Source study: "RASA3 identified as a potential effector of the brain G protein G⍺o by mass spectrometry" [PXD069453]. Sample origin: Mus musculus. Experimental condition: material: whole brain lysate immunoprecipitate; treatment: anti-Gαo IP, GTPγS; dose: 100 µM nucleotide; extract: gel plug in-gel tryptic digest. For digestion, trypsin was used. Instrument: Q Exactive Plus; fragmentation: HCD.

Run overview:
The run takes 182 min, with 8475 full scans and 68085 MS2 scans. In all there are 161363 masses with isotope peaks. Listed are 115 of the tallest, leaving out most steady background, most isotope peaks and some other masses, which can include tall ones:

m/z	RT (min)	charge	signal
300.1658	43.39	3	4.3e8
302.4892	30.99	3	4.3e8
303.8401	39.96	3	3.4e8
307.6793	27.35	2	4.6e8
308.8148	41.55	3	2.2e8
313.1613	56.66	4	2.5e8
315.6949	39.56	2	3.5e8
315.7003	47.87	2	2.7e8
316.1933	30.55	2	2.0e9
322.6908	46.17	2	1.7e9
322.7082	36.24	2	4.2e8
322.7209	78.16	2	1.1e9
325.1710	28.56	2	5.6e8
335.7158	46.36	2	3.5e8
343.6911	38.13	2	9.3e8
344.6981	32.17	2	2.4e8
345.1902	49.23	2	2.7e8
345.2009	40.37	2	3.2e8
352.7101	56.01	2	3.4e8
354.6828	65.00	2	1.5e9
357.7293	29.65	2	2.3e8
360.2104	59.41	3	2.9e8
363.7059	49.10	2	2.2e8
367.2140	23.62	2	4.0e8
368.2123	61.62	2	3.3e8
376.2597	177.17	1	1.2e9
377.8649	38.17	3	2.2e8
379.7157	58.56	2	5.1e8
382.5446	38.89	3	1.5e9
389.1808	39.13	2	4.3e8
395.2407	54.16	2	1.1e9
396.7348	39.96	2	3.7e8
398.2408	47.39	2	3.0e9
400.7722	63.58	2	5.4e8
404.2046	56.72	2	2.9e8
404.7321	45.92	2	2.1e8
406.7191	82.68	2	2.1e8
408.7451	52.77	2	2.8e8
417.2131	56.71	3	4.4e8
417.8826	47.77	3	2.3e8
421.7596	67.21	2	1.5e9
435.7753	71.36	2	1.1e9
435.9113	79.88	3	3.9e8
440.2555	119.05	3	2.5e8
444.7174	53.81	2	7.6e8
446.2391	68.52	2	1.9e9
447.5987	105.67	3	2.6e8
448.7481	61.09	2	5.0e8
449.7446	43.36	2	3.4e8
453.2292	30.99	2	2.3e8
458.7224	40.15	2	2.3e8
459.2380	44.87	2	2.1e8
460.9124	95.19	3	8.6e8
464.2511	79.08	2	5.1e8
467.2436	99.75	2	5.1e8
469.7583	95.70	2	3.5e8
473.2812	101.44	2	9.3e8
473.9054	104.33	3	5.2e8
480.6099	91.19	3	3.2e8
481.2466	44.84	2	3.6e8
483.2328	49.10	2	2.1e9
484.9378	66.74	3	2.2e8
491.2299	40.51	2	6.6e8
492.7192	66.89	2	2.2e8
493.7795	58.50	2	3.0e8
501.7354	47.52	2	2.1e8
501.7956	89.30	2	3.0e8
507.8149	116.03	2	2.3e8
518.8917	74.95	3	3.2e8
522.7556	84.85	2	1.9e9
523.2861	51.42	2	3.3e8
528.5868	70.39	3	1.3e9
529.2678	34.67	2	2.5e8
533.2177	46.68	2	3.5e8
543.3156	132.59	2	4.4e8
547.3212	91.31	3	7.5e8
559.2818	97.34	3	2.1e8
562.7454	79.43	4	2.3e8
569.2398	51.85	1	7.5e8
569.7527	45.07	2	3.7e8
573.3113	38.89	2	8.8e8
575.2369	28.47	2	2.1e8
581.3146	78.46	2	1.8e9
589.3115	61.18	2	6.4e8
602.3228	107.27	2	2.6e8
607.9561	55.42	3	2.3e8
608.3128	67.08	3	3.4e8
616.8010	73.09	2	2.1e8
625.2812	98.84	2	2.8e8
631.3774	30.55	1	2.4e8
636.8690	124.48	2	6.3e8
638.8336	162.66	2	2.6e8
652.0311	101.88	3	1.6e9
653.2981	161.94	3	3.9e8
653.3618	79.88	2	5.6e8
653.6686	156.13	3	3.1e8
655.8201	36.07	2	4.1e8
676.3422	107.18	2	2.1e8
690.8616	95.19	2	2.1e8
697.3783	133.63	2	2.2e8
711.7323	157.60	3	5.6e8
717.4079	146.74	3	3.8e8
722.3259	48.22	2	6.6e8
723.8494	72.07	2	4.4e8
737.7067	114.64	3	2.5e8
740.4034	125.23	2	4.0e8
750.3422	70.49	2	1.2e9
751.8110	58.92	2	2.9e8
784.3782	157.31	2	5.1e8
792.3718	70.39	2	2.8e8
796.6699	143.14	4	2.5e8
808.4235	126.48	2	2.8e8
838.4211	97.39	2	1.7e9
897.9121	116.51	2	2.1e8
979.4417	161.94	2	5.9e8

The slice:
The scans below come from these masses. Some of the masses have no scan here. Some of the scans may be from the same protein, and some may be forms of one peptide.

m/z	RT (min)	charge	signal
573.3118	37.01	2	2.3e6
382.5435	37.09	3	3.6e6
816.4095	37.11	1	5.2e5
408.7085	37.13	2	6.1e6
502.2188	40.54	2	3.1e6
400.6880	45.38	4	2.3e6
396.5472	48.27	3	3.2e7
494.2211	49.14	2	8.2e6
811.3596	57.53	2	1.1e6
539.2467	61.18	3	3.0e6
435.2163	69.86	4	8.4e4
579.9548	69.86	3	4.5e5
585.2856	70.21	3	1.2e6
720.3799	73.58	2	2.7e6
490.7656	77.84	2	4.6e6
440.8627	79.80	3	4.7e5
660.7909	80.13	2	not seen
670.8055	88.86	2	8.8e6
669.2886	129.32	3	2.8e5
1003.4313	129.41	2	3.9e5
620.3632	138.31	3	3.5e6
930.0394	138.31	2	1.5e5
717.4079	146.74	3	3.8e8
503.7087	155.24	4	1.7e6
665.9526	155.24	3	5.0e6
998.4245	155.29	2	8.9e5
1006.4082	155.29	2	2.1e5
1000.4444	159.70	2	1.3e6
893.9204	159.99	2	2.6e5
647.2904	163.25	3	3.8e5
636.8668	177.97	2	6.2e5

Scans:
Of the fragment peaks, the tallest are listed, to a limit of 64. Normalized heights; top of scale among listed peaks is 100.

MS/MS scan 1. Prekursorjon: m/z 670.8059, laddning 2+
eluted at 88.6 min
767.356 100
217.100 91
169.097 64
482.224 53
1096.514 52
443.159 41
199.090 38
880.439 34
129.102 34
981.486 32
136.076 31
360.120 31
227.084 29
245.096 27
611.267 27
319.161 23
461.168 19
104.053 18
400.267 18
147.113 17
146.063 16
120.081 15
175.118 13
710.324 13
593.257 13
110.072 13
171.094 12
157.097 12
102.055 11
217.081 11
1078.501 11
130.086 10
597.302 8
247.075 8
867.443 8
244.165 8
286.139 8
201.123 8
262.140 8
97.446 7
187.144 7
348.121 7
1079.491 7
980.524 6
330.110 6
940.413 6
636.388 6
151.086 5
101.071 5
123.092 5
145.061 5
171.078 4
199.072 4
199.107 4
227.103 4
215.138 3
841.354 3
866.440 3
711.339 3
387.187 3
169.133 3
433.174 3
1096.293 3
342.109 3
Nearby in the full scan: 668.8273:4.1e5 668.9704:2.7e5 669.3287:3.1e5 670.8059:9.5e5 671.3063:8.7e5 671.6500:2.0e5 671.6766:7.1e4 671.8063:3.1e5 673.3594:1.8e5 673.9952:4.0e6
Plausible peptides: {"[Acetyl]-AMDTLGVEYGDK": 0.70}
Protein: Guanine nucleotide-binding protein G(o) subunit alpha (Gnao1, P18872), if the peptide is right
Fragment matches:
147.11 → y1+
262.14 → y2+
319.16 → y3+
482.22 → y4+
611.27 → y5+
767.36 → y7+
880.44 → y8+
981.49 → y9+
1096.51 → y10+
245.10 → b2+
360.12 → b3+
461.17 → b4+
129.10 → y1-H2O+
130.09 → y1-NH3+
593.26 → y5-H2O+
1078.50 → y10-H2O+
227.08 → b2-H2O+
342.11 → b3-H2O+
443.16 → b4-H2O+
217.10 → a2+
433.17 → a4+
157.10 → int(GV)
187.14 → int(TL-CO)
199.07 → int(DT-H2O)
215.14 → int(TL)
217.08 → int(DT)
247.08 → int(MD)
286.14 → int(GVE)
330.11 → int(MDT-H2O)
348.12 → int(MDT)
387.19 → int(DTLG)
102.06 → imm(E)
104.05 → imm(M)
136.08 → imm(Y)

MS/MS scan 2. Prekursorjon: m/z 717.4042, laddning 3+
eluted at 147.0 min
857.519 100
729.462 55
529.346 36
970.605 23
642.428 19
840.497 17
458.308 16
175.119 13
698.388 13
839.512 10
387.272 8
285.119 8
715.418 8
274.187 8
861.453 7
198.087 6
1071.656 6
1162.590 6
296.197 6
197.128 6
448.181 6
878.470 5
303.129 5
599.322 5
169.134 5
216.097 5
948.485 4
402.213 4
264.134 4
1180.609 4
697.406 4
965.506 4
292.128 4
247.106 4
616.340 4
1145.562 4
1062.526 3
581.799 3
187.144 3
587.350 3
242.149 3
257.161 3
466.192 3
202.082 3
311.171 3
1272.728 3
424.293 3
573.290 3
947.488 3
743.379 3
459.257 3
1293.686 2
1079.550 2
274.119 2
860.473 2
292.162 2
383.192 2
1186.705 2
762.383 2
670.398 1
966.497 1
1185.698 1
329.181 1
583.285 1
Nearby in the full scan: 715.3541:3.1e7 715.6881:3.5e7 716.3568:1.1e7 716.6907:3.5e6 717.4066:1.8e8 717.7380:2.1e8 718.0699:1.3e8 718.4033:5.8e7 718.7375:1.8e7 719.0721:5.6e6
Plausible peptides: {"QYKPVVYSNTIQSLAAIVR": 0.99}
Protein: Guanine nucleotide-binding protein G(o) subunit alpha (Gnao1, P18872)
Fragment matches:
175.12 → y1+
274.19 → y2+
387.27 → y3+
458.31 → y4+
529.35 → y5+
642.43 → y6+
729.46 → y7+
857.52 → y8+
970.61 → y9+
1071.66 → y10+
1185.70 → y11+
1272.73 → y12+
292.13 → b2+
616.34 → b5+
715.42 → b6+
878.47 → b7+
965.51 → b8+
1079.55 → b9+
1180.61 → b10+
1293.69 → b11+
257.16 → y2-NH3+
839.51 → y8-H2O+
840.50 → y8-NH3+
274.12 → b2-H2O+
402.21 → b3-H2O+
599.32 → b5-NH3+
697.41 → b6-H2O+
698.39 → b6-NH3+
860.47 → b7-H2O+
861.45 → b7-NH3+
947.49 → b8-H2O+
948.49 → b8-NH3+
1062.53 → b9-NH3+
1162.59 → b10-H2O+
581.80 → b10-H2O++
264.13 → a2+
169.13 → int(PV-CO)
197.13 → int(PV)
198.09 → int(NT-H2O)
202.08 → int(SN)
216.10 → int(NT)
242.15 → int(IQ)
285.12 → int(SNT-H2O)
296.20 → int(PVV)
303.13 → int(SNT)
311.17 → int(NTI-H2O)
329.18 → int(NTI)
424.29 → int(KPVV)
459.26 → int(PVVY)
466.19 → int(YSNT)
1186.71 → y11+ 13C

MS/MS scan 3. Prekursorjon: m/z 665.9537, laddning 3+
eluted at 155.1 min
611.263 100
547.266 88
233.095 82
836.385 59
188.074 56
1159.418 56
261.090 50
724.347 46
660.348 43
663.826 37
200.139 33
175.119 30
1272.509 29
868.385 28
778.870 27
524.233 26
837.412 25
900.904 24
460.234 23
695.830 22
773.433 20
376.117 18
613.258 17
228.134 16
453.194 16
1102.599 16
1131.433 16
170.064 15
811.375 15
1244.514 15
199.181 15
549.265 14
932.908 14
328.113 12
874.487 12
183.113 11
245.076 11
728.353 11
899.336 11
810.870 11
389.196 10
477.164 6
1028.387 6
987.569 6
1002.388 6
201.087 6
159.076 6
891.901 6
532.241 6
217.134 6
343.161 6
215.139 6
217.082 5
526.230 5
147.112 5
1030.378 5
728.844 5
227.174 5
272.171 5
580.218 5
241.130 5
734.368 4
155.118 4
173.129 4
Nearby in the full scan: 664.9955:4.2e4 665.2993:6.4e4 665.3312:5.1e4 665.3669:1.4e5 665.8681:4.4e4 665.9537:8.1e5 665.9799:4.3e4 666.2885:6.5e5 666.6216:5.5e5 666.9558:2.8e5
Plausible peptides: {"MEDTEPFSAELLSAMM[Oxidation]R + a sodium ion in place of a proton (+21.982 Da) (site open)": 0.50, "MEDTEPFSAELLSAM[Oxidation]MR plus a sodium ion in place of a proton (+21.982 Da), site not determined": 0.40}
Too few site-determining ions to place the modification firmly.
Protein: Guanine nucleotide-binding protein G(o) subunit alpha (Gnao1, P18872)
Fragment matches (best match):
175.12 → y1+
453.19 → y3+
524.23 → y4+
611.26 → y5+
724.35 → y6+
695.83 → y12++
810.87 → y14++
868.39 → y15++
932.91 → y16++
261.09 → b2+
376.12 → b3+
477.16 → b4+
1159.42 → b10+
1272.51 → b11+
389.20 → y3-CH4SO+
460.23 → y4-CH4SO+
547.27 → y5-CH4SO+
660.35 → y6-CH4SO+
773.43 → y7-CH4SO+
663.83 → y12-CH4SO++
778.87 → y14-CH4SO++
836.39 → y15-CH4SO++
900.90 → y16-CH4SO++
233.10 → a2+
1131.43 → a10+
1244.51 → a11+
159.08 → int(SA)
199.18 → int(LL-CO)
217.08 → int(DT)
227.17 → int(LL)
245.08 → int(ED)
811.38 → y14++ 13C

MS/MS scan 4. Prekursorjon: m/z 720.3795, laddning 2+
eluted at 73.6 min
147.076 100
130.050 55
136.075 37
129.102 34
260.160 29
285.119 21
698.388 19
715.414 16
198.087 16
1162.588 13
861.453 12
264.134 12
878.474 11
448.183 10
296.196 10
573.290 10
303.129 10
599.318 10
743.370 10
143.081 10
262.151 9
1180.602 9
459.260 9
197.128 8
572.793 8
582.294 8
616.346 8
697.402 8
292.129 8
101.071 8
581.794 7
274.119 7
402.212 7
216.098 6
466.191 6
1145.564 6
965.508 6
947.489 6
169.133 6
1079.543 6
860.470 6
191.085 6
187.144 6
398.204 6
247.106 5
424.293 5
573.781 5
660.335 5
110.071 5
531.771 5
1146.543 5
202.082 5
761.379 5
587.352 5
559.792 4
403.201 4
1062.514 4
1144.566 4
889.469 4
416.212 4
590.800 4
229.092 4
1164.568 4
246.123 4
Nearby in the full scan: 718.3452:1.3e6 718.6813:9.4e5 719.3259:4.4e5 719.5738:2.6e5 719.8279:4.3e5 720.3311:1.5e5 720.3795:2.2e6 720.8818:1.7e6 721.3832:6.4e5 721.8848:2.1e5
Compared with scan 2, the neutral mass is about 710.45 Da lighter. Shared peaks include that scan's b2+, b5+, b6+, b7+, b8+, b9+ and b10+. Moved by the same mass: scan 2's y8+ to 147.08 (y1+ here), y9+ to 260.16 (y2+ here).
Plausible peptides: {"QYKPVVYSNTIQ": 0.99}
Protein: Guanine nucleotide-binding protein G(o) subunit alpha (Gnao1, P18872)
Fragment matches:
147.08 → y1+
260.16 → y2+
292.13 → b2+
616.35 → b5+
715.41 → b6+
878.47 → b7+
965.51 → b8+
1079.54 → b9+
1180.60 → b10+
590.80 → b10++
130.05 → y1-NH3+
274.12 → b2-H2O+
402.21 → b3-H2O+
403.20 → b3-NH3+
599.32 → b5-NH3+
697.40 → b6-H2O+
698.39 → b6-NH3+
860.47 → b7-H2O+
861.45 → b7-NH3+
947.49 → b8-H2O+
1062.51 → b9-NH3+
531.77 → b9-NH3++
1162.59 → b10-H2O+
581.79 → b10-H2O++
582.29 → b10-NH3++
101.07 → a1+
264.13 → a2+
169.13 → int(PV-CO)
197.13 → int(PV)
198.09 → int(NT-H2O)
202.08 → int(SN)
216.10 → int(NT)
285.12 → int(SNT-H2O)
296.20 → int(PVV)
303.13 → int(SNT)
416.21 → int(SNTI)
424.29 → int(KPVV)
459.26 → int(PVVY)
466.19 → int(YSNT)
660.34 → int(PVVYSN)
136.08 → imm(Y)

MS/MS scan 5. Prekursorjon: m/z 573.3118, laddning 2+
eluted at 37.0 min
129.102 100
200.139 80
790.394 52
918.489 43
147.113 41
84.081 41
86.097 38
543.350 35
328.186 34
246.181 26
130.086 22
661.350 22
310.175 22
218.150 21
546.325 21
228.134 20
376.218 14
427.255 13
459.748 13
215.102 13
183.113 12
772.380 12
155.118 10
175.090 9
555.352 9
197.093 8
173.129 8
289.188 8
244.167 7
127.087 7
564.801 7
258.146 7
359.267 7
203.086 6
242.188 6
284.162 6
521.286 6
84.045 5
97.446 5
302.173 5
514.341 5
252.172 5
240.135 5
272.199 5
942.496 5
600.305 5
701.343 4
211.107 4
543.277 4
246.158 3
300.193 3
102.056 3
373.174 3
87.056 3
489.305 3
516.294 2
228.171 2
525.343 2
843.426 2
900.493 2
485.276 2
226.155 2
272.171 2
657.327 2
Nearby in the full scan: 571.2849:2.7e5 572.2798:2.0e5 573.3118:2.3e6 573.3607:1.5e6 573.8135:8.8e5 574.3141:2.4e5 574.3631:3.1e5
Plausible peptides: {"NLKEDGISAAK": 0.99}
Protein: Guanine nucleotide-binding protein G(o) subunit alpha (Gnao1, P18872)
Fragment matches:
147.11 → y1+
218.15 → y2+
289.19 → y3+
376.22 → y4+
489.31 → y5+
546.33 → y6+
661.35 → y7+
790.39 → y8+
918.49 → y9+
459.75 → y9++
516.29 → y10++
228.13 → b2+
485.28 → b4+
600.31 → b5+
657.33 → b6+
129.10 → y1-H2O+
130.09 → y1-NH3+
772.38 → y8-H2O+
211.11 → b2-NH3+
87.06 → a1+
200.14 → a2+
564.80 → precursor-NH3++
240.14 → int(KE-H2O)
242.19 → int(LK)
258.15 → int(KE)
373.17 → int(KED)
84.05 → imm(E-H2O)
84.08 → imm(K-NH3)
86.10 → imm(L/I)
102.06 → imm(E)

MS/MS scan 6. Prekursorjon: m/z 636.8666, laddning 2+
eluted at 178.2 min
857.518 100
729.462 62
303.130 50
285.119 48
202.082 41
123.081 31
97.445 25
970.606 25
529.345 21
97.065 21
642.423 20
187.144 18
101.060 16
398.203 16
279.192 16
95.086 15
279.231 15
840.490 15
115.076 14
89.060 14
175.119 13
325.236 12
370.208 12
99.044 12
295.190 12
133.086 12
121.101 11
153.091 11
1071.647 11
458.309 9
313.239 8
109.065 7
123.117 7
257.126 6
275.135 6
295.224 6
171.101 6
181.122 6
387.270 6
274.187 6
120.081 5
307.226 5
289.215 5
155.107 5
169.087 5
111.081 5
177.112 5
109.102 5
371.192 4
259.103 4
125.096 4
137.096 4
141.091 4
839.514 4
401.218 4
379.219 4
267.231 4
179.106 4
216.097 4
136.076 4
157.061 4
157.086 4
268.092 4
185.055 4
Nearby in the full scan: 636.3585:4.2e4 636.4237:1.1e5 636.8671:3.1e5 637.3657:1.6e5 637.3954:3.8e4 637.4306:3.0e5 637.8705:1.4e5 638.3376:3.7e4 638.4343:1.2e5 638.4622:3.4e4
Compared with scan 2, the neutral mass is about 877.47 Da lighter. Recurring here: scan 2's y3+, y4+, y5+, y6+, y7+, y8+, y9+ and y10+. Moved by the same mass: scan 2's b9+ to 202.08 (b2+ here), b10+ to 303.13 (b3+ here).
Plausible peptides: {"SNTIQSLAAIVR": 0.99}
Protein: Guanine nucleotide-binding protein G(o) subunit alpha (Gnao1, P18872)
Fragment matches:
175.12 → y1+
274.19 → y2+
387.27 → y3+
458.31 → y4+
529.35 → y5+
642.42 → y6+
729.46 → y7+
857.52 → y8+
970.61 → y9+
1071.65 → y10+
202.08 → b2+
303.13 → b3+
839.51 → y8-H2O+
840.49 → y8-NH3+
185.06 → b2-NH3+
285.12 → b3-H2O+
398.20 → b4-H2O+
275.14 → a3+
216.10 → int(NT)

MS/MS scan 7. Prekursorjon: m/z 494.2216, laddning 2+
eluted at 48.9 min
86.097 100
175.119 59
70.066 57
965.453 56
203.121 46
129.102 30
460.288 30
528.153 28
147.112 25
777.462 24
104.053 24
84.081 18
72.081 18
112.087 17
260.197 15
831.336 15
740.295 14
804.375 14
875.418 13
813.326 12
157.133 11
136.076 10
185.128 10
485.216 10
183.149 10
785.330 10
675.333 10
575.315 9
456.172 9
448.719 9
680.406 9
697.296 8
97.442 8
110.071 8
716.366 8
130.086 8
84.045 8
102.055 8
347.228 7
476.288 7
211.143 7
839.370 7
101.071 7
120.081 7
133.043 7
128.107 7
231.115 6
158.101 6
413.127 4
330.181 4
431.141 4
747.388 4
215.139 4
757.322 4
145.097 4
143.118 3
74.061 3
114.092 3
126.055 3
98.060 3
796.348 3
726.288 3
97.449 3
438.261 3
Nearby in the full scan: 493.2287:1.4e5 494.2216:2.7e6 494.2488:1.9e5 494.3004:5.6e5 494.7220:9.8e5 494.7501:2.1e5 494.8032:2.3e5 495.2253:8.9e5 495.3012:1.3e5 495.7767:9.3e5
Plausible peptides: {"MVC[Carbamidomethyl]DVVSR with a sodium ion in place of a proton (+21.982 Da) (unlocalised)": 0.90}
Protein: Guanine nucleotide-binding protein G(o) subunit alpha (Gnao1, P18872)
Fragment matches:
175.12 → y1+
460.29 → y4+
757.32 → y6+
231.12 → b2+
528.15 → b4+
726.29 → b6+
813.33 → b7+
740.30 → y6-NH3+
839.37 → y7-NH3+
203.12 → a2+
785.33 → a7+
485.22 → precursor-H2O++
72.08 → imm(V)
104.05 → imm(M)
112.09 → imm(R-NH3)
133.04 → imm(C(cam))

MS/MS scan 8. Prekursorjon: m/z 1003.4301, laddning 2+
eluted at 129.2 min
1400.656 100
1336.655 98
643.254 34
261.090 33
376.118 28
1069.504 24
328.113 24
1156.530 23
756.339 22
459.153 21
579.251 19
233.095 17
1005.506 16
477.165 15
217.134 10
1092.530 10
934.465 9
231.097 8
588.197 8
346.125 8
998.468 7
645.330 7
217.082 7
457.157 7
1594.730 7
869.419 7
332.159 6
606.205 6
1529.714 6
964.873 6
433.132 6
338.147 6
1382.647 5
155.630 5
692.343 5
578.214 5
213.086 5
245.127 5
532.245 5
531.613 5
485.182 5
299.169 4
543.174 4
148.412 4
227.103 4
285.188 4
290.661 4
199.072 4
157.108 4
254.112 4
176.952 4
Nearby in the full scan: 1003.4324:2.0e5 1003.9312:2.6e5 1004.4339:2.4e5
Plausible peptides: {"MEDTEPFSAELLSAM[Oxidation]M[Dioxidation]R": 0.90}
Protein: Guanine nucleotide-binding protein G(o) subunit alpha (Gnao1, P18872)
Fragment matches:
338.15 → y2+
485.18 → y3+
643.25 → y5+
756.34 → y6+
869.42 → y7+
998.47 → y8+
1069.50 → y9+
1156.53 → y10+
1400.66 → y12+
1529.71 → y13+
261.09 → b2+
376.12 → b3+
477.17 → b4+
606.21 → b5+
157.11 → y1-H2O+
579.25 → y5-CH4SO+
692.34 → y6-CH4SO+
934.47 → y8-CH4SO+
1005.51 → y9-CH4SO+
1092.53 → y10-CH4SO+
1336.66 → y12-CH4SO+
1382.65 → y12-H2O+
459.15 → b4-H2O+
588.20 → b5-H2O+
233.10 → a2+
578.21 → a5+
199.07 → int(DT-H2O)
213.09 → int(TE-H2O)
217.08 → int(DT)
217.13 → int(PF-CO)
227.10 → int(EP)
231.10 → int(TE)
245.13 → int(PF)
328.11 → int(EDT-H2O)
332.16 → int(PFS)
346.13 → int(EDT)

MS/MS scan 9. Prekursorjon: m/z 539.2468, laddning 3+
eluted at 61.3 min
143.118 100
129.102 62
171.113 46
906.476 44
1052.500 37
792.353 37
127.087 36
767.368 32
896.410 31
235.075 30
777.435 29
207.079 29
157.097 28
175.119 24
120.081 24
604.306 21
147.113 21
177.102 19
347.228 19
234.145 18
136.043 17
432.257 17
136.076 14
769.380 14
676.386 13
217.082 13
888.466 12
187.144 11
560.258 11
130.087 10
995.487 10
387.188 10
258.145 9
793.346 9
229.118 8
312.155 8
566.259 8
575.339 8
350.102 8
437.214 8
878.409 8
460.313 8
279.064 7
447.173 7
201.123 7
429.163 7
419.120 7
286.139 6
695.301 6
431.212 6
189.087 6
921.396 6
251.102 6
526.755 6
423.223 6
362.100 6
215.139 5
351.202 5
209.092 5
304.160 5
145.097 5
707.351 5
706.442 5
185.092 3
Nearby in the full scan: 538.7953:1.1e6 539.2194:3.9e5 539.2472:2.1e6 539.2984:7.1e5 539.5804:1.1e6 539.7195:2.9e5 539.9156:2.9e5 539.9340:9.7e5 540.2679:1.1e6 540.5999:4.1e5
Plausible peptides: {"AM[Dioxidation]DTLGVEYGDKER": 0.90}
Protein: Guanine nucleotide-binding protein G(o) subunit alpha (Gnao1, P18872)
Fragment matches:
175.12 → y1+
304.16 → y2+
432.26 → y3+
604.31 → y5+
767.37 → y6+
896.41 → y7+
995.49 → y8+
1052.50 → y9+
526.76 → y9++
235.08 → b2+
350.10 → b3+
878.41 → y7-H2O+
207.08 → a2+
286.14 → int(GVE)
387.19 → int(DTLG)
136.08 → imm(Y)

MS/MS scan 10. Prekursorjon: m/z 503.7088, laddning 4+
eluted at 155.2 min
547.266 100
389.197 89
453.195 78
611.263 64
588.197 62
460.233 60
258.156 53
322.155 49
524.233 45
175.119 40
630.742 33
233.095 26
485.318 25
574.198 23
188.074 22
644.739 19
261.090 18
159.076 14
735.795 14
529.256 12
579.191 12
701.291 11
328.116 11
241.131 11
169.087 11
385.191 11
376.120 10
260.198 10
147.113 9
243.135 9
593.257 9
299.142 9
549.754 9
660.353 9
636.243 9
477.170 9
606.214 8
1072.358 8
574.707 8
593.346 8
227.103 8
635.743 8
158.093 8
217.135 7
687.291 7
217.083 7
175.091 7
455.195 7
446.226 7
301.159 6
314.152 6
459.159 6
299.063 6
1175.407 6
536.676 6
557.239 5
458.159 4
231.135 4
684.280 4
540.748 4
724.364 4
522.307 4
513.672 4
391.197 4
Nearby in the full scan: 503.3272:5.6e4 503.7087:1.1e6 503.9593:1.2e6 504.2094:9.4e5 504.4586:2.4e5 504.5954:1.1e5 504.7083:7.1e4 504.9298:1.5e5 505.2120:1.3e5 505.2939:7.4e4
Against scan 8, the neutral mass is about 5.96 Da heavier. The peaks in common include scan 8's b2+, b3+, b4+ and b5+.
Plausible peptides: {"MEDTEPFSAELLSAMM[Oxidation]R plus a calcium ion in place of two protons (+37.947 Da), site not determined": 0.90}
Protein: Guanine nucleotide-binding protein G(o) subunit alpha (Gnao1, P18872)
Fragment matches:
175.12 → y1+
322.16 → y2+
453.20 → y3+
227.10 → y3++
524.23 → y4+
611.26 → y5+
261.09 → b2+
376.12 → b3+
477.17 → b4+
606.21 → b5+
1175.41 → b10+
158.09 → y1-NH3+
258.16 → y2-CH4SO+
389.20 → y3-CH4SO+
460.23 → y4-CH4SO+
547.27 → y5-CH4SO+
593.26 → y5-H2O+
660.35 → y6-CH4SO+
459.16 → b4-H2O+
588.20 → b5-H2O+
233.10 → a2+

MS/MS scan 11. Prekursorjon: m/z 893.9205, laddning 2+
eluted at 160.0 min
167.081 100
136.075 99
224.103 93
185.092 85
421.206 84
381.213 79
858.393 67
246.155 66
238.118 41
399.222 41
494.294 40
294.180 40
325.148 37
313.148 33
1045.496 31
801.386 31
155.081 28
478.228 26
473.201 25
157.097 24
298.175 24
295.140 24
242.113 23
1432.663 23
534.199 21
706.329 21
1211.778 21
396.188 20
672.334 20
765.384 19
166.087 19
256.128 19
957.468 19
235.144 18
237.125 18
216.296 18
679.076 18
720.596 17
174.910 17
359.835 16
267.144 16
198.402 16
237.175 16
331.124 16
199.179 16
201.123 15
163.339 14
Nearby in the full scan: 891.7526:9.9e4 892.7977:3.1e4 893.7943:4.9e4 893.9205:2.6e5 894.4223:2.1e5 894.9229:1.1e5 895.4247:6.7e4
Plausible peptides: {"SPLTIC[Carbamidomethyl]FPEYTGPSAF": 0.99}
Protein: a variant or close relative of Guanine nucleotide-binding protein G(o) subunit alpha (Gnao1, P18872)
Fragment matches:
166.09 → y1+
237.13 → y2+
421.21 → y4+
478.23 → y5+
185.09 → b2+
298.18 → b3+
399.22 → b4+
672.33 → b6+
1045.50 → b9+
167.08 → b2-H2O+
381.21 → b4-H2O+
494.29 → b5-H2O+
801.39 → b7-H2O+
157.10 → a2+
155.08 → int(GP)
224.10 → int(GPS-H2O)
238.12 → int(TGP-H2O)
242.11 → int(GPS)
256.13 → int(TGP)
313.15 → int(GPSA)
534.20 → int(C[Carbamidomethyl]FPE)
136.08 → imm(Y)

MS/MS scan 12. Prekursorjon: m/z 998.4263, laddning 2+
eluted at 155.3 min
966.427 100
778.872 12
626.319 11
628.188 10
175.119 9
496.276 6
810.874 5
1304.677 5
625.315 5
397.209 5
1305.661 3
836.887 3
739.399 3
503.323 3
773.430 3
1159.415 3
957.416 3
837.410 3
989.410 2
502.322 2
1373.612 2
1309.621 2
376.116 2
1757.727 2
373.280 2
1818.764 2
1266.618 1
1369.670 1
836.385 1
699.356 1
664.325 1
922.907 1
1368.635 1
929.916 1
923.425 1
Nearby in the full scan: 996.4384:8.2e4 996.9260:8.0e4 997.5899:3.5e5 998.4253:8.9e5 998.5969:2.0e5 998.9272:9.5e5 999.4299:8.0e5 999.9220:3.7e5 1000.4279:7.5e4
Plausible peptides: {"MEDTEPFSAELLSAM[Oxidation]MR, carrying a sodium ion in place of a proton (+21.982 Da) at an undetermined site": 0.20, "MEDTEPFSAELLSAMM[Oxidation]R with a sodium ion in place of a proton (+21.982 Da); the site is not settled": 0.20}
Too few site-determining ions to place the modification firmly.
Protein: Guanine nucleotide-binding protein G(o) subunit alpha (Gnao1, P18872), if the peptide is right
Fragment matches (best match):
175.12 → y1+
810.87 → y14++
376.12 → b3+
628.19 → b5+
1159.42 → b10+
773.43 → y7-CH4SO+
778.87 → y14-CH4SO++
1757.73 → b16-CH4SO+
966.43 → precursor-CH4SO++
989.41 → precursor-H2O++

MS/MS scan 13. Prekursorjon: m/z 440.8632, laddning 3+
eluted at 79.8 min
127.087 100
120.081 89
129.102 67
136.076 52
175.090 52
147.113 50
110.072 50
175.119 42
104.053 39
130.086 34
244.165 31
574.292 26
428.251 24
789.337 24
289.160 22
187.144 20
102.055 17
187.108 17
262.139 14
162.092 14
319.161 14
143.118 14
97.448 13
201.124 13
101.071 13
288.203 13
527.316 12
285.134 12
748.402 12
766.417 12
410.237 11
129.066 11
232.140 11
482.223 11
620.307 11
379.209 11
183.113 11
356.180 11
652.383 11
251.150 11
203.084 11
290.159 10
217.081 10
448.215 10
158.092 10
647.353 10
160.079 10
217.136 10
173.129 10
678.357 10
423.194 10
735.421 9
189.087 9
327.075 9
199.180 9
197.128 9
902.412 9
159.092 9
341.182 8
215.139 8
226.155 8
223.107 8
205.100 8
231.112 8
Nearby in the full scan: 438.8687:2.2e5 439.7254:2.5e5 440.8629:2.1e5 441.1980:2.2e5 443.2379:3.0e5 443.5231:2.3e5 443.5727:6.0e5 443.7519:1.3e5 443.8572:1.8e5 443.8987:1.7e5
Plausible peptides: {"AMDTLGVEYGDK with a sodium ion in place of a proton (+21.982 Da); the site is not settled": 0.90}
Protein: Guanine nucleotide-binding protein G(o) subunit alpha (Gnao1, P18872)
Fragment matches:
147.11 → y1+
262.14 → y2+
319.16 → y3+
482.22 → y4+
789.34 → y7+
902.41 → y8+
203.08 → b2+
129.10 → y1-H2O+
130.09 → y1-NH3+
175.09 → a2+
104.05 → imm(M)
136.08 → imm(Y)

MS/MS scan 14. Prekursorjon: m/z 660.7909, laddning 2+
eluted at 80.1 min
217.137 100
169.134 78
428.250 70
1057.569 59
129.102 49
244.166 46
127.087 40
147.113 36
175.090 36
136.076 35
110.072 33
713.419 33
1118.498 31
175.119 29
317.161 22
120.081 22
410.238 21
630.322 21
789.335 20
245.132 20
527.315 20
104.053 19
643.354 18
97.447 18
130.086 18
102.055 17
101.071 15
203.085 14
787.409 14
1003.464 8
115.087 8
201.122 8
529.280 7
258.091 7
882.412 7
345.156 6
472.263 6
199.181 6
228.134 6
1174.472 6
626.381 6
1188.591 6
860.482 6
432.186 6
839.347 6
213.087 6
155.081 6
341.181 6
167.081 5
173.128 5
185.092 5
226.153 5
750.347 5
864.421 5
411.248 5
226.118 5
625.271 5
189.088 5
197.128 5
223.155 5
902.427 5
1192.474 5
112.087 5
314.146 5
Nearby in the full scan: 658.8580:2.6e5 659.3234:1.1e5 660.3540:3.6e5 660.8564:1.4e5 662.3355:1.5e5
Same neutral mass as scan 13, in a different charge state and at about the same time. Shared peaks include that scan's b2+, y1+, y7+ and y8+.
Plausible peptides: {"AMDTLGVEYGDK and a sodium ion in place of a proton (+21.982 Da), position not fixed by the fragments": 0.90}
Protein: Guanine nucleotide-binding protein G(o) subunit alpha (Gnao1, P18872)
Fragment matches:
147.11 → y1+
789.34 → y7+
902.43 → y8+
1003.46 → y9+
1118.50 → y10+
625.27 → y11++
203.09 → b2+
839.35 → b8+
1174.47 → b11+
129.10 → y1-H2O+
130.09 → y1-NH3+
175.09 → a2+
104.05 → imm(M)
136.08 → imm(Y)

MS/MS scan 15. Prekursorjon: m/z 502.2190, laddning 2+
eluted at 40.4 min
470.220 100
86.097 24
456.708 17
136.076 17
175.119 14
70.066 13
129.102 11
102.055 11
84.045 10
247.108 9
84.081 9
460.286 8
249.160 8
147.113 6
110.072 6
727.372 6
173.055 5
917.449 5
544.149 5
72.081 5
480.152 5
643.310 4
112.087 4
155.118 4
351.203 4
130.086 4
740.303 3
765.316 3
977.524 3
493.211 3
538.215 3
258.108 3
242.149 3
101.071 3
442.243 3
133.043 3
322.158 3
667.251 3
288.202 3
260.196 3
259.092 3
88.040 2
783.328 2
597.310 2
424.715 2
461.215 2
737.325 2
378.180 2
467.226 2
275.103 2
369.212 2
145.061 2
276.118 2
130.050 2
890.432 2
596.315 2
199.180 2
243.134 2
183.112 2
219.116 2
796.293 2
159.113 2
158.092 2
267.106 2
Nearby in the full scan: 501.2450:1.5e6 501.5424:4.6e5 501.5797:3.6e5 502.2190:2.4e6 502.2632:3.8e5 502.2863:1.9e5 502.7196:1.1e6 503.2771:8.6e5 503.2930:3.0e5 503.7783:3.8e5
Plausible peptides: {"M[Oxidation]VC[Carbamidomethyl]DVVSR + a sodium ion in place of a proton (+21.982 Da) (site open)": 0.30}
Protein: Guanine nucleotide-binding protein G(o) subunit alpha (Gnao1, P18872), if the peptide is right
Fragment matches:
175.12 → y1+
460.29 → y4+
247.11 → b2+
544.15 → b4+
158.09 → y1-NH3+
740.30 → y6-NH3+
183.11 → b2-CH4SO+
480.15 → b4-CH4SO+
765.32 → b7-CH4SO+
219.12 → a2+
470.22 → precursor-CH4SO++
493.21 → precursor-H2O++
72.08 → imm(V)
112.09 → imm(R-NH3)
133.04 → imm(C(cam))

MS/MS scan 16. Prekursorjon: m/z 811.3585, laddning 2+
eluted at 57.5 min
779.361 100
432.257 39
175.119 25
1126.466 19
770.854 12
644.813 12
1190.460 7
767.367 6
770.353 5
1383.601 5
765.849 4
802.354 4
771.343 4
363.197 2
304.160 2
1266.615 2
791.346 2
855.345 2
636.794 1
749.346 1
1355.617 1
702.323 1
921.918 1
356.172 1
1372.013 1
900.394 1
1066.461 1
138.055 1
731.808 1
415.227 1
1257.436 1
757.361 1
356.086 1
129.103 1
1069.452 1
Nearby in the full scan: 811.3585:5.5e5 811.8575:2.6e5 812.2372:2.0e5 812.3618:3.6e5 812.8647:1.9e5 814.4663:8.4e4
Plausible peptides: {"AM[Oxidation]DTLGVEYGDKER with a sodium ion in place of a proton (+21.982 Da) (unlocalised)": 0.40}
Protein: Guanine nucleotide-binding protein G(o) subunit alpha (Gnao1, P18872), if the peptide is right
Fragment matches:
175.12 → y1+
304.16 → y2+
432.26 → y3+
767.37 → y6+
1266.62 → y11+
702.32 → y12++
356.09 → b3+
855.35 → b8+
1190.46 → b11+
415.23 → y3-NH3+
749.35 → y6-H2O+
791.35 → b8-CH4SO+
1126.47 → b11-CH4SO+
1383.60 → b13-CH4SO+
779.36 → precursor-CH4SO++
802.35 → precursor-H2O++

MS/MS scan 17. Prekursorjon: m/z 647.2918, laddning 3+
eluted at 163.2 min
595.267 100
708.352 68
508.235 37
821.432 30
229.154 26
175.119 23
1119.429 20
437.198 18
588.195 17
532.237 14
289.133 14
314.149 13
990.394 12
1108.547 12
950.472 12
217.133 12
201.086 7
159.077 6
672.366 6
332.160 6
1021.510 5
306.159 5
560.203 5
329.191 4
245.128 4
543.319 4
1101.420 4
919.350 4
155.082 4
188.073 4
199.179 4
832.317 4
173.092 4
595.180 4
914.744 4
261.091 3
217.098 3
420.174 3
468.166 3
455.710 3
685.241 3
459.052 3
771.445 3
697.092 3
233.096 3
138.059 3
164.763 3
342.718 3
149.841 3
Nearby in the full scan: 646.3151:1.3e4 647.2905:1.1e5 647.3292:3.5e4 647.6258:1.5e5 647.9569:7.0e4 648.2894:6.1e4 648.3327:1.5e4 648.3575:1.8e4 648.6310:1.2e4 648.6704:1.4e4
Plausible peptides: {"MEDT[Dehydrated]EPFSAELLSAMMR": 0.40, "MED[Dehydrated]TEPFSAELLSAMMR": 0.25, "MEDTE[Dehydrated]PFSAELLSAMMR": 0.20}
Too few site-determining ions to place the modification firmly.
Protein: Guanine nucleotide-binding protein G(o) subunit alpha (Gnao1, P18872)
Fragment matches (best match):
175.12 → y1+
306.16 → y2+
437.20 → y3+
508.24 → y4+
595.27 → y5+
708.35 → y6+
821.43 → y7+
950.47 → y8+
1021.51 → y9+
1108.55 → y10+
261.09 → b2+
588.20 → b5+
685.24 → b6+
832.32 → b7+
919.35 → b8+
990.39 → b9+
1119.43 → b10+
289.13 → y2-NH3+
420.17 → y3-NH3+
1101.42 → b10-H2O+
233.10 → a2+
560.20 → a5+
159.08 → int(SA)
173.09 → int(AE-CO)
201.09 → int(AE)
217.13 → int(PF-CO)
245.13 → int(PF)
314.15 → int(PFS-H2O)
332.16 → int(PFS)
532.24 → int(PFSAE)

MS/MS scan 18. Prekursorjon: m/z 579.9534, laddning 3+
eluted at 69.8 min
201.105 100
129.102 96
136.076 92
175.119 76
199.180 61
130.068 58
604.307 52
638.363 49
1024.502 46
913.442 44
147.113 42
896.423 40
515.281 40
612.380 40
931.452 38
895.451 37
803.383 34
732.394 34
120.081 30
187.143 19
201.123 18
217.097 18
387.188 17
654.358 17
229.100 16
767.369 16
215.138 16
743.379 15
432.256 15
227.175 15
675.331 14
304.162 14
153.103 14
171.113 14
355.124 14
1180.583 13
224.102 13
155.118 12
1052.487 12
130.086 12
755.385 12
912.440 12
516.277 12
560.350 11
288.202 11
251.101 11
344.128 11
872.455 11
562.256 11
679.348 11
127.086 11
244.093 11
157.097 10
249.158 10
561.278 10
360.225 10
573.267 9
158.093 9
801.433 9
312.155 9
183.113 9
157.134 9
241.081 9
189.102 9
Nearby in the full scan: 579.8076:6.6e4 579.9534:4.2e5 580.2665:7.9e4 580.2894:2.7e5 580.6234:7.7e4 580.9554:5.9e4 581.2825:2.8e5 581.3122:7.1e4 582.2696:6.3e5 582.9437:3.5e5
Plausible peptides: {"[Delta:H(2)C(2)]-AMDTLGVEYGDKERK": 0.85}
Protein: Guanine nucleotide-binding protein G(o) subunit alpha (Gnao1, P18872)
Fragment matches:
147.11 → y1+
432.26 → y3+
560.35 → y4+
732.39 → y6+
895.45 → y7+
1024.50 → y8+
1180.58 → y10+
755.39 → y13++
229.10 → b2+
344.13 → b3+
129.10 → y1-H2O+
130.09 → y1-NH3+
201.11 → a2+
387.19 → int(DTLG)
136.08 → imm(Y)

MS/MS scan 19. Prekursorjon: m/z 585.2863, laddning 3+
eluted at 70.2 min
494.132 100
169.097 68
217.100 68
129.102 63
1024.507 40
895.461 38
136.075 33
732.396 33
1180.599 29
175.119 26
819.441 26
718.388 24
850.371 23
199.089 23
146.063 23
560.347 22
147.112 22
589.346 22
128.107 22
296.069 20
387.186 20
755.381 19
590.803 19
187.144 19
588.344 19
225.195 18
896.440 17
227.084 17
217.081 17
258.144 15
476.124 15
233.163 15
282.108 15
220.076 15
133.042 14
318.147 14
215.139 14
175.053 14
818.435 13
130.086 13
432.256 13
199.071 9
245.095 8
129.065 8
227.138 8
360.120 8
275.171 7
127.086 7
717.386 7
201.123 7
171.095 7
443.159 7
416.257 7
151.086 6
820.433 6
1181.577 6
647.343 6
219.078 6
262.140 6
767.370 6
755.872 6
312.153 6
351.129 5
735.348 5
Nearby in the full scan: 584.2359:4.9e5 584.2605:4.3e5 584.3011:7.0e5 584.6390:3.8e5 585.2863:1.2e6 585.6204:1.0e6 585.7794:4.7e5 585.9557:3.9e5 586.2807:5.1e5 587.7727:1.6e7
Compared with scan 18, the neutral mass is about 16.00 Da heavier. The peaks in common include that scan's y1+, y3+, y4+, y6+, y7+, y8+, y10+ and y13++. Shifted by that mass: scan 18's b2+ to 245.10, b3+ to 360.12.
Plausible peptides: {"[Delta:H(2)C(2)]-AM[Oxidation]DTLGVEYGDKERK": 0.90}
Protein: Guanine nucleotide-binding protein G(o) subunit alpha (Gnao1, P18872)
Fragment matches:
147.11 → y1+
432.26 → y3+
560.35 → y4+
732.40 → y6+
895.46 → y7+
1024.51 → y8+
1180.60 → y10+
590.80 → y10++
647.34 → y11++
755.38 → y13++
245.10 → b2+
360.12 → b3+
129.10 → y1-H2O+
130.09 → y1-NH3+
227.08 → b2-H2O+
443.16 → b4-H2O+
217.10 → a2+
387.19 → int(DTLG)
136.08 → imm(Y)

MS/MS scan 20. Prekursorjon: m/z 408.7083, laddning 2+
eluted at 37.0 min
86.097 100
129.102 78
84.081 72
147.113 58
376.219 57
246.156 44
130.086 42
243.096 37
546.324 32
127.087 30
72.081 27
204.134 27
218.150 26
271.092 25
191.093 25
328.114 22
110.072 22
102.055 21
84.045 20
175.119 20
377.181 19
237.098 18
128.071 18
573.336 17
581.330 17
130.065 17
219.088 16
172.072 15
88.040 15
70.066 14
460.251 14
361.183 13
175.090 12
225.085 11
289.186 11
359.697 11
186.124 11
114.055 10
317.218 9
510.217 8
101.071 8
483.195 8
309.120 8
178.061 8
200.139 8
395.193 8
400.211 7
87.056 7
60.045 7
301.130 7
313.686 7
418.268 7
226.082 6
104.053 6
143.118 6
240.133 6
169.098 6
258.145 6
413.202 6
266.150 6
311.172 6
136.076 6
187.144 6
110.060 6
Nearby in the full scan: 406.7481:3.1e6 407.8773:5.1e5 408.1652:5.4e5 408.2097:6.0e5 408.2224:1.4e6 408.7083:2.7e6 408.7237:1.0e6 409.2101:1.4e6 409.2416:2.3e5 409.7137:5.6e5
Against scan 5, this peptide measures about 329.21 Da lighter. Shared peaks include scan 5's y1+, y2+, y3+, y4+ and y6+. Moved by the same mass: scan 5's b5+ to 271.09 (b2+ here), b6+ to 328.11 (b3+ here).
Plausible peptides: {"[Delta:H(2)C(2)]-EDGISAAK": 0.90}
Protein: Guanine nucleotide-binding protein G(o) subunit alpha (Gnao1, P18872)
Fragment matches:
147.11 → y1+
218.15 → y2+
289.19 → y3+
376.22 → y4+
546.32 → y6+
271.09 → b2+
328.11 → b3+
129.10 → y1-H2O+
130.09 → y1-NH3+
200.14 → y2-H2O+
510.22 → b5-H2O+
128.07 → a1+
243.10 → a2+
240.13 → int(GIS-H2O)
258.15 → int(GIS)
60.05 → imm(S)
84.05 → imm(E-H2O)
84.08 → imm(K-NH3)
86.10 → imm(L/I)
88.04 → imm(D)
102.06 → imm(E)

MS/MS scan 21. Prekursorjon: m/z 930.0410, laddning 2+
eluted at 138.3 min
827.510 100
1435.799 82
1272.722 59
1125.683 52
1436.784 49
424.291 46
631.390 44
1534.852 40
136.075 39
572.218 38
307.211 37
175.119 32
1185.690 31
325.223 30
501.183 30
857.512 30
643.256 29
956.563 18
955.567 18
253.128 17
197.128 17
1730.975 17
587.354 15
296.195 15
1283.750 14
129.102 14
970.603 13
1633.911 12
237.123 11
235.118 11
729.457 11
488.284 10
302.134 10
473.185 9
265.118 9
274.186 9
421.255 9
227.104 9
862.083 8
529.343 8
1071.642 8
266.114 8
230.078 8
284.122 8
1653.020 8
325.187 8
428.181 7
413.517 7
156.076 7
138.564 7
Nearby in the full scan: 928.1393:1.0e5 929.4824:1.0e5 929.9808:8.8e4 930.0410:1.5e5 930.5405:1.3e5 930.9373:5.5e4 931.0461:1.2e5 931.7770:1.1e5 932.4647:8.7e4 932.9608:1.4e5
Against scan 2, this peptide measures about 291.12 Da lighter. The peaks in common include scan 2's y2+, y5+, y7+, y8+, y9+, y10+, y11+ and y12+. Shifted by that mass: that scan's b5+ to 325.22 (b3+ here), b6+ to 424.29 (b4+ here), b7+ to 587.35 (b5+ here).
Plausible peptides: {"KPVVYSNTIQSLAAIVR": 0.99}
Protein: Guanine nucleotide-binding protein G(o) subunit alpha (Gnao1, P18872)
Fragment matches:
175.12 → y1+
274.19 → y2+
529.34 → y5+
729.46 → y7+
857.51 → y8+
970.60 → y9+
1071.64 → y10+
1185.69 → y11+
1272.72 → y12+
1435.80 → y13+
1534.85 → y14+
1633.91 → y15+
1730.98 → y16+
325.22 → b3+
424.29 → b4+
587.35 → b5+
307.21 → b3-H2O+
197.13 → int(PV)
296.20 → int(PVV)
136.08 → imm(Y)

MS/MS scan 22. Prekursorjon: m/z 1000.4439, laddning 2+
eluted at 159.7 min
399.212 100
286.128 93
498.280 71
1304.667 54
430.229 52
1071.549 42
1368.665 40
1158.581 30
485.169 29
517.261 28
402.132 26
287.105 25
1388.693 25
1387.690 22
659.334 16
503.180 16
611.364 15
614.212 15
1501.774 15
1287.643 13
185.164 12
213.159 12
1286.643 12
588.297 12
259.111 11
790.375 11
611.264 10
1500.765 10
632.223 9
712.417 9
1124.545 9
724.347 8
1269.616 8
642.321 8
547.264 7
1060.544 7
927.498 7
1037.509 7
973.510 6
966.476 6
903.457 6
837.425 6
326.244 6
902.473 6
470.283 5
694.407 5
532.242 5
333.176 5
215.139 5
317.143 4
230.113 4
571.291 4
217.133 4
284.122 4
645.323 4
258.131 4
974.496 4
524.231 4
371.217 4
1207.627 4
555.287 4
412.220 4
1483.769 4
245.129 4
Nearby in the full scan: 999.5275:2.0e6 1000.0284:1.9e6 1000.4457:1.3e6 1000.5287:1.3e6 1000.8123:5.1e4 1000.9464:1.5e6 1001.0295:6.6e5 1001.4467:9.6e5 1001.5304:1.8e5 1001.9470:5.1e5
Plausible peptides: {"[Delta:H(2)C(2)]-MEDTEPFSAELLSAM[Oxidation]MR": 0.50, "[Delta:H(2)C(2)]-MEDTEPFSAELLSAMM[Oxidation]R": 0.40}
Too few site-determining ions to place the modification firmly.
Protein: Guanine nucleotide-binding protein G(o) subunit alpha (Gnao1, P18872)
Fragment matches (best match):
524.23 → y4+
611.26 → y5+
724.35 → y6+
837.43 → y7+
966.48 → y8+
1037.51 → y9+
1124.55 → y10+
1368.67 → y12+
287.11 → b2+
402.13 → b3+
503.18 → b4+
632.22 → b5+
547.26 → y5-CH4SO+
902.47 → y8-CH4SO+
973.51 → y9-CH4SO+
1060.54 → y10-CH4SO+
1304.67 → y12-CH4SO+
485.17 → b4-H2O+
614.21 → b5-H2O+
259.11 → a2+
532.24 → int(PFSAE)
645.32 → int(PFSAEL)

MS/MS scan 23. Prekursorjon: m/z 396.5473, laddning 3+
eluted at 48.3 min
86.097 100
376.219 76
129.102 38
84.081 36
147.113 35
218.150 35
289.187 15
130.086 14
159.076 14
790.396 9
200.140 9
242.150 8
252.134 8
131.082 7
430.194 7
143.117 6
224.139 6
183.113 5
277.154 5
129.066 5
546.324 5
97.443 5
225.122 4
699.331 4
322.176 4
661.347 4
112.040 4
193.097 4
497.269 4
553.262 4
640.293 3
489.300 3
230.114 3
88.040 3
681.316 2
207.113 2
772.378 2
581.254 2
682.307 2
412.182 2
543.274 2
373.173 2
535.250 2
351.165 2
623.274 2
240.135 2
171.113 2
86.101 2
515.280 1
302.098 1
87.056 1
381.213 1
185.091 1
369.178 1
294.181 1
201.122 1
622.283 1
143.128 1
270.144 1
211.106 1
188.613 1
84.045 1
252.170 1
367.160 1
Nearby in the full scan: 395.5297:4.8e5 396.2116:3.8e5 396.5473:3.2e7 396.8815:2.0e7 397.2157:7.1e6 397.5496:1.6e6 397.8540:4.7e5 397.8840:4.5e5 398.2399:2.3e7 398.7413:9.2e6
Against scan 5, this peptide measures about 42.01 Da heavier. Shared peaks include scan 5's y1+, y2+, y3+, y4+, y5+, y6+, y7+ and y8+. Shifted by that mass: scan 5's b2+ to 270.14, b6+ to 699.33.
Plausible peptides: {"[Acetyl]-NLKEDGISAAK": 0.90}
Protein: Guanine nucleotide-binding protein G(o) subunit alpha (Gnao1, P18872)
Fragment matches:
147.11 → y1+
218.15 → y2+
289.19 → y3+
376.22 → y4+
188.61 → y4++
489.30 → y5+
546.32 → y6+
661.35 → y7+
790.40 → y8+
270.14 → b2+
699.33 → b6+
129.10 → y1-H2O+
130.09 → y1-NH3+
200.14 → y2-H2O+
201.12 → y2-NH3+
322.18 → y7-H2O++
772.38 → y8-H2O+
252.13 → b2-H2O+
381.21 → b3-NH3+
681.32 → b6-H2O+
682.31 → b6-NH3+
129.07 → a1+
242.15 → a2+
131.08 → int(SA-CO)
143.12 → int(GI-CO)
159.08 → int(SA)
171.11 → int(GI)
230.11 → int(SAA)
302.10 → int(EDG)
373.17 → int(KED)
430.19 → int(KEDG)
84.05 → imm(E-H2O)
84.08 → imm(K-NH3)
86.10 → imm(L/I)
87.06 → imm(N)
88.04 → imm(D)

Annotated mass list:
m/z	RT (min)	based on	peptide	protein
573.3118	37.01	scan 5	NLKEDGISAAK	Gnao1
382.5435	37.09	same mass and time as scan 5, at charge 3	NLKEDGISAAK	Gnao1
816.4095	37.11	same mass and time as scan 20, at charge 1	[Delta:H(2)C(2)]-EDGISAAK	Gnao1
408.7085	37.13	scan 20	[Delta:H(2)C(2)]-EDGISAAK	Gnao1
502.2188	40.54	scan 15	M[Oxidation]VC[Carbamidomethyl]DVVSR with a sodium ion in place of a proton (+21.982 Da); the site is not settled (only a guess)	Gnao1, if the peptide is right
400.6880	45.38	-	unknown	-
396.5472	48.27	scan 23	[Acetyl]-NLKEDGISAAK	Gnao1
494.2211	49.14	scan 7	MVC[Carbamidomethyl]DVVSR + a sodium ion in place of a proton (+21.982 Da) (site open)	Gnao1
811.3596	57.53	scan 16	AM[Oxidation]DTLGVEYGDKER plus a sodium ion in place of a proton (+21.982 Da), site not determined (only a guess)	Gnao1, if the peptide is right
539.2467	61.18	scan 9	AM[Dioxidation]DTLGVEYGDKER	Gnao1
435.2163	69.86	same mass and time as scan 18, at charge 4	[Delta:H(2)C(2)]-AMDTLGVEYGDKERK	Gnao1
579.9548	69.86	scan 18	[Delta:H(2)C(2)]-AMDTLGVEYGDKERK	Gnao1
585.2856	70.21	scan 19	[Delta:H(2)C(2)]-AM[Oxidation]DTLGVEYGDKERK	Gnao1
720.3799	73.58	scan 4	QYKPVVYSNTIQ	Gnao1
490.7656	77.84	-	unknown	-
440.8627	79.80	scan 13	AMDTLGVEYGDK + a sodium ion in place of a proton (+21.982 Da) (site open)	Gnao1
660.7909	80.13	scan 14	AMDTLGVEYGDK and a sodium ion in place of a proton (+21.982 Da), position not fixed by the fragments	Gnao1
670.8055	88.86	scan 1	[Acetyl]-AMDTLGVEYGDK (uncertain)	Gnao1, if the peptide is right
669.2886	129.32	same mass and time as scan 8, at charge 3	MEDTEPFSAELLSAM[Oxidation]M[Dioxidation]R	Gnao1
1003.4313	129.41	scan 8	MEDTEPFSAELLSAM[Oxidation]M[Dioxidation]R	Gnao1
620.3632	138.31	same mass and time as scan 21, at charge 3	KPVVYSNTIQSLAAIVR	Gnao1
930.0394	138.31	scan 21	KPVVYSNTIQSLAAIVR	Gnao1
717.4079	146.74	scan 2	QYKPVVYSNTIQSLAAIVR	Gnao1
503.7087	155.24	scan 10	MEDTEPFSAELLSAMM[Oxidation]R + a calcium ion in place of two protons (+37.947 Da) (site open)	Gnao1
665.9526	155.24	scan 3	MEDTEPFSAELLSAMM[Oxidation]R + a sodium ion in place of a proton (+21.982 Da) (site open) (site uncertain)	Gnao1
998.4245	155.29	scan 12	MEDTEPFSAELLSAM[Oxidation]MR plus a sodium ion in place of a proton (+21.982 Da), site not determined (only a guess)	Gnao1, if the peptide is right
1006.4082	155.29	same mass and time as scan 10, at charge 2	MEDTEPFSAELLSAMM[Oxidation]R with a calcium ion in place of two protons (+37.947 Da) (unlocalised)	Gnao1
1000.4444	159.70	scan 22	[Delta:H(2)C(2)]-MEDTEPFSAELLSAM[Oxidation]MR (site uncertain)	Gnao1
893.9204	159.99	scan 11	SPLTIC[Carbamidomethyl]FPEYTGPSAF	a variant or close relative of Gnao1
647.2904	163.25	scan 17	MEDT[Dehydrated]EPFSAELLSAMMR (site uncertain)	Gnao1
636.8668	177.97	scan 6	SNTIQSLAAIVR	Gnao1

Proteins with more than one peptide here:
- Scans 2, 3, 4, 5, 6, 7, 8, 9, 10, 11, 13, 14, 17, 18, 19, 20, 21, 22 and 23: 12 peptides of Guanine nucleotide-binding protein G(o) subunit alpha (Gnao1, P18872) or of its close relatives. Scans 1, 12, 15 and 16 may belong here too.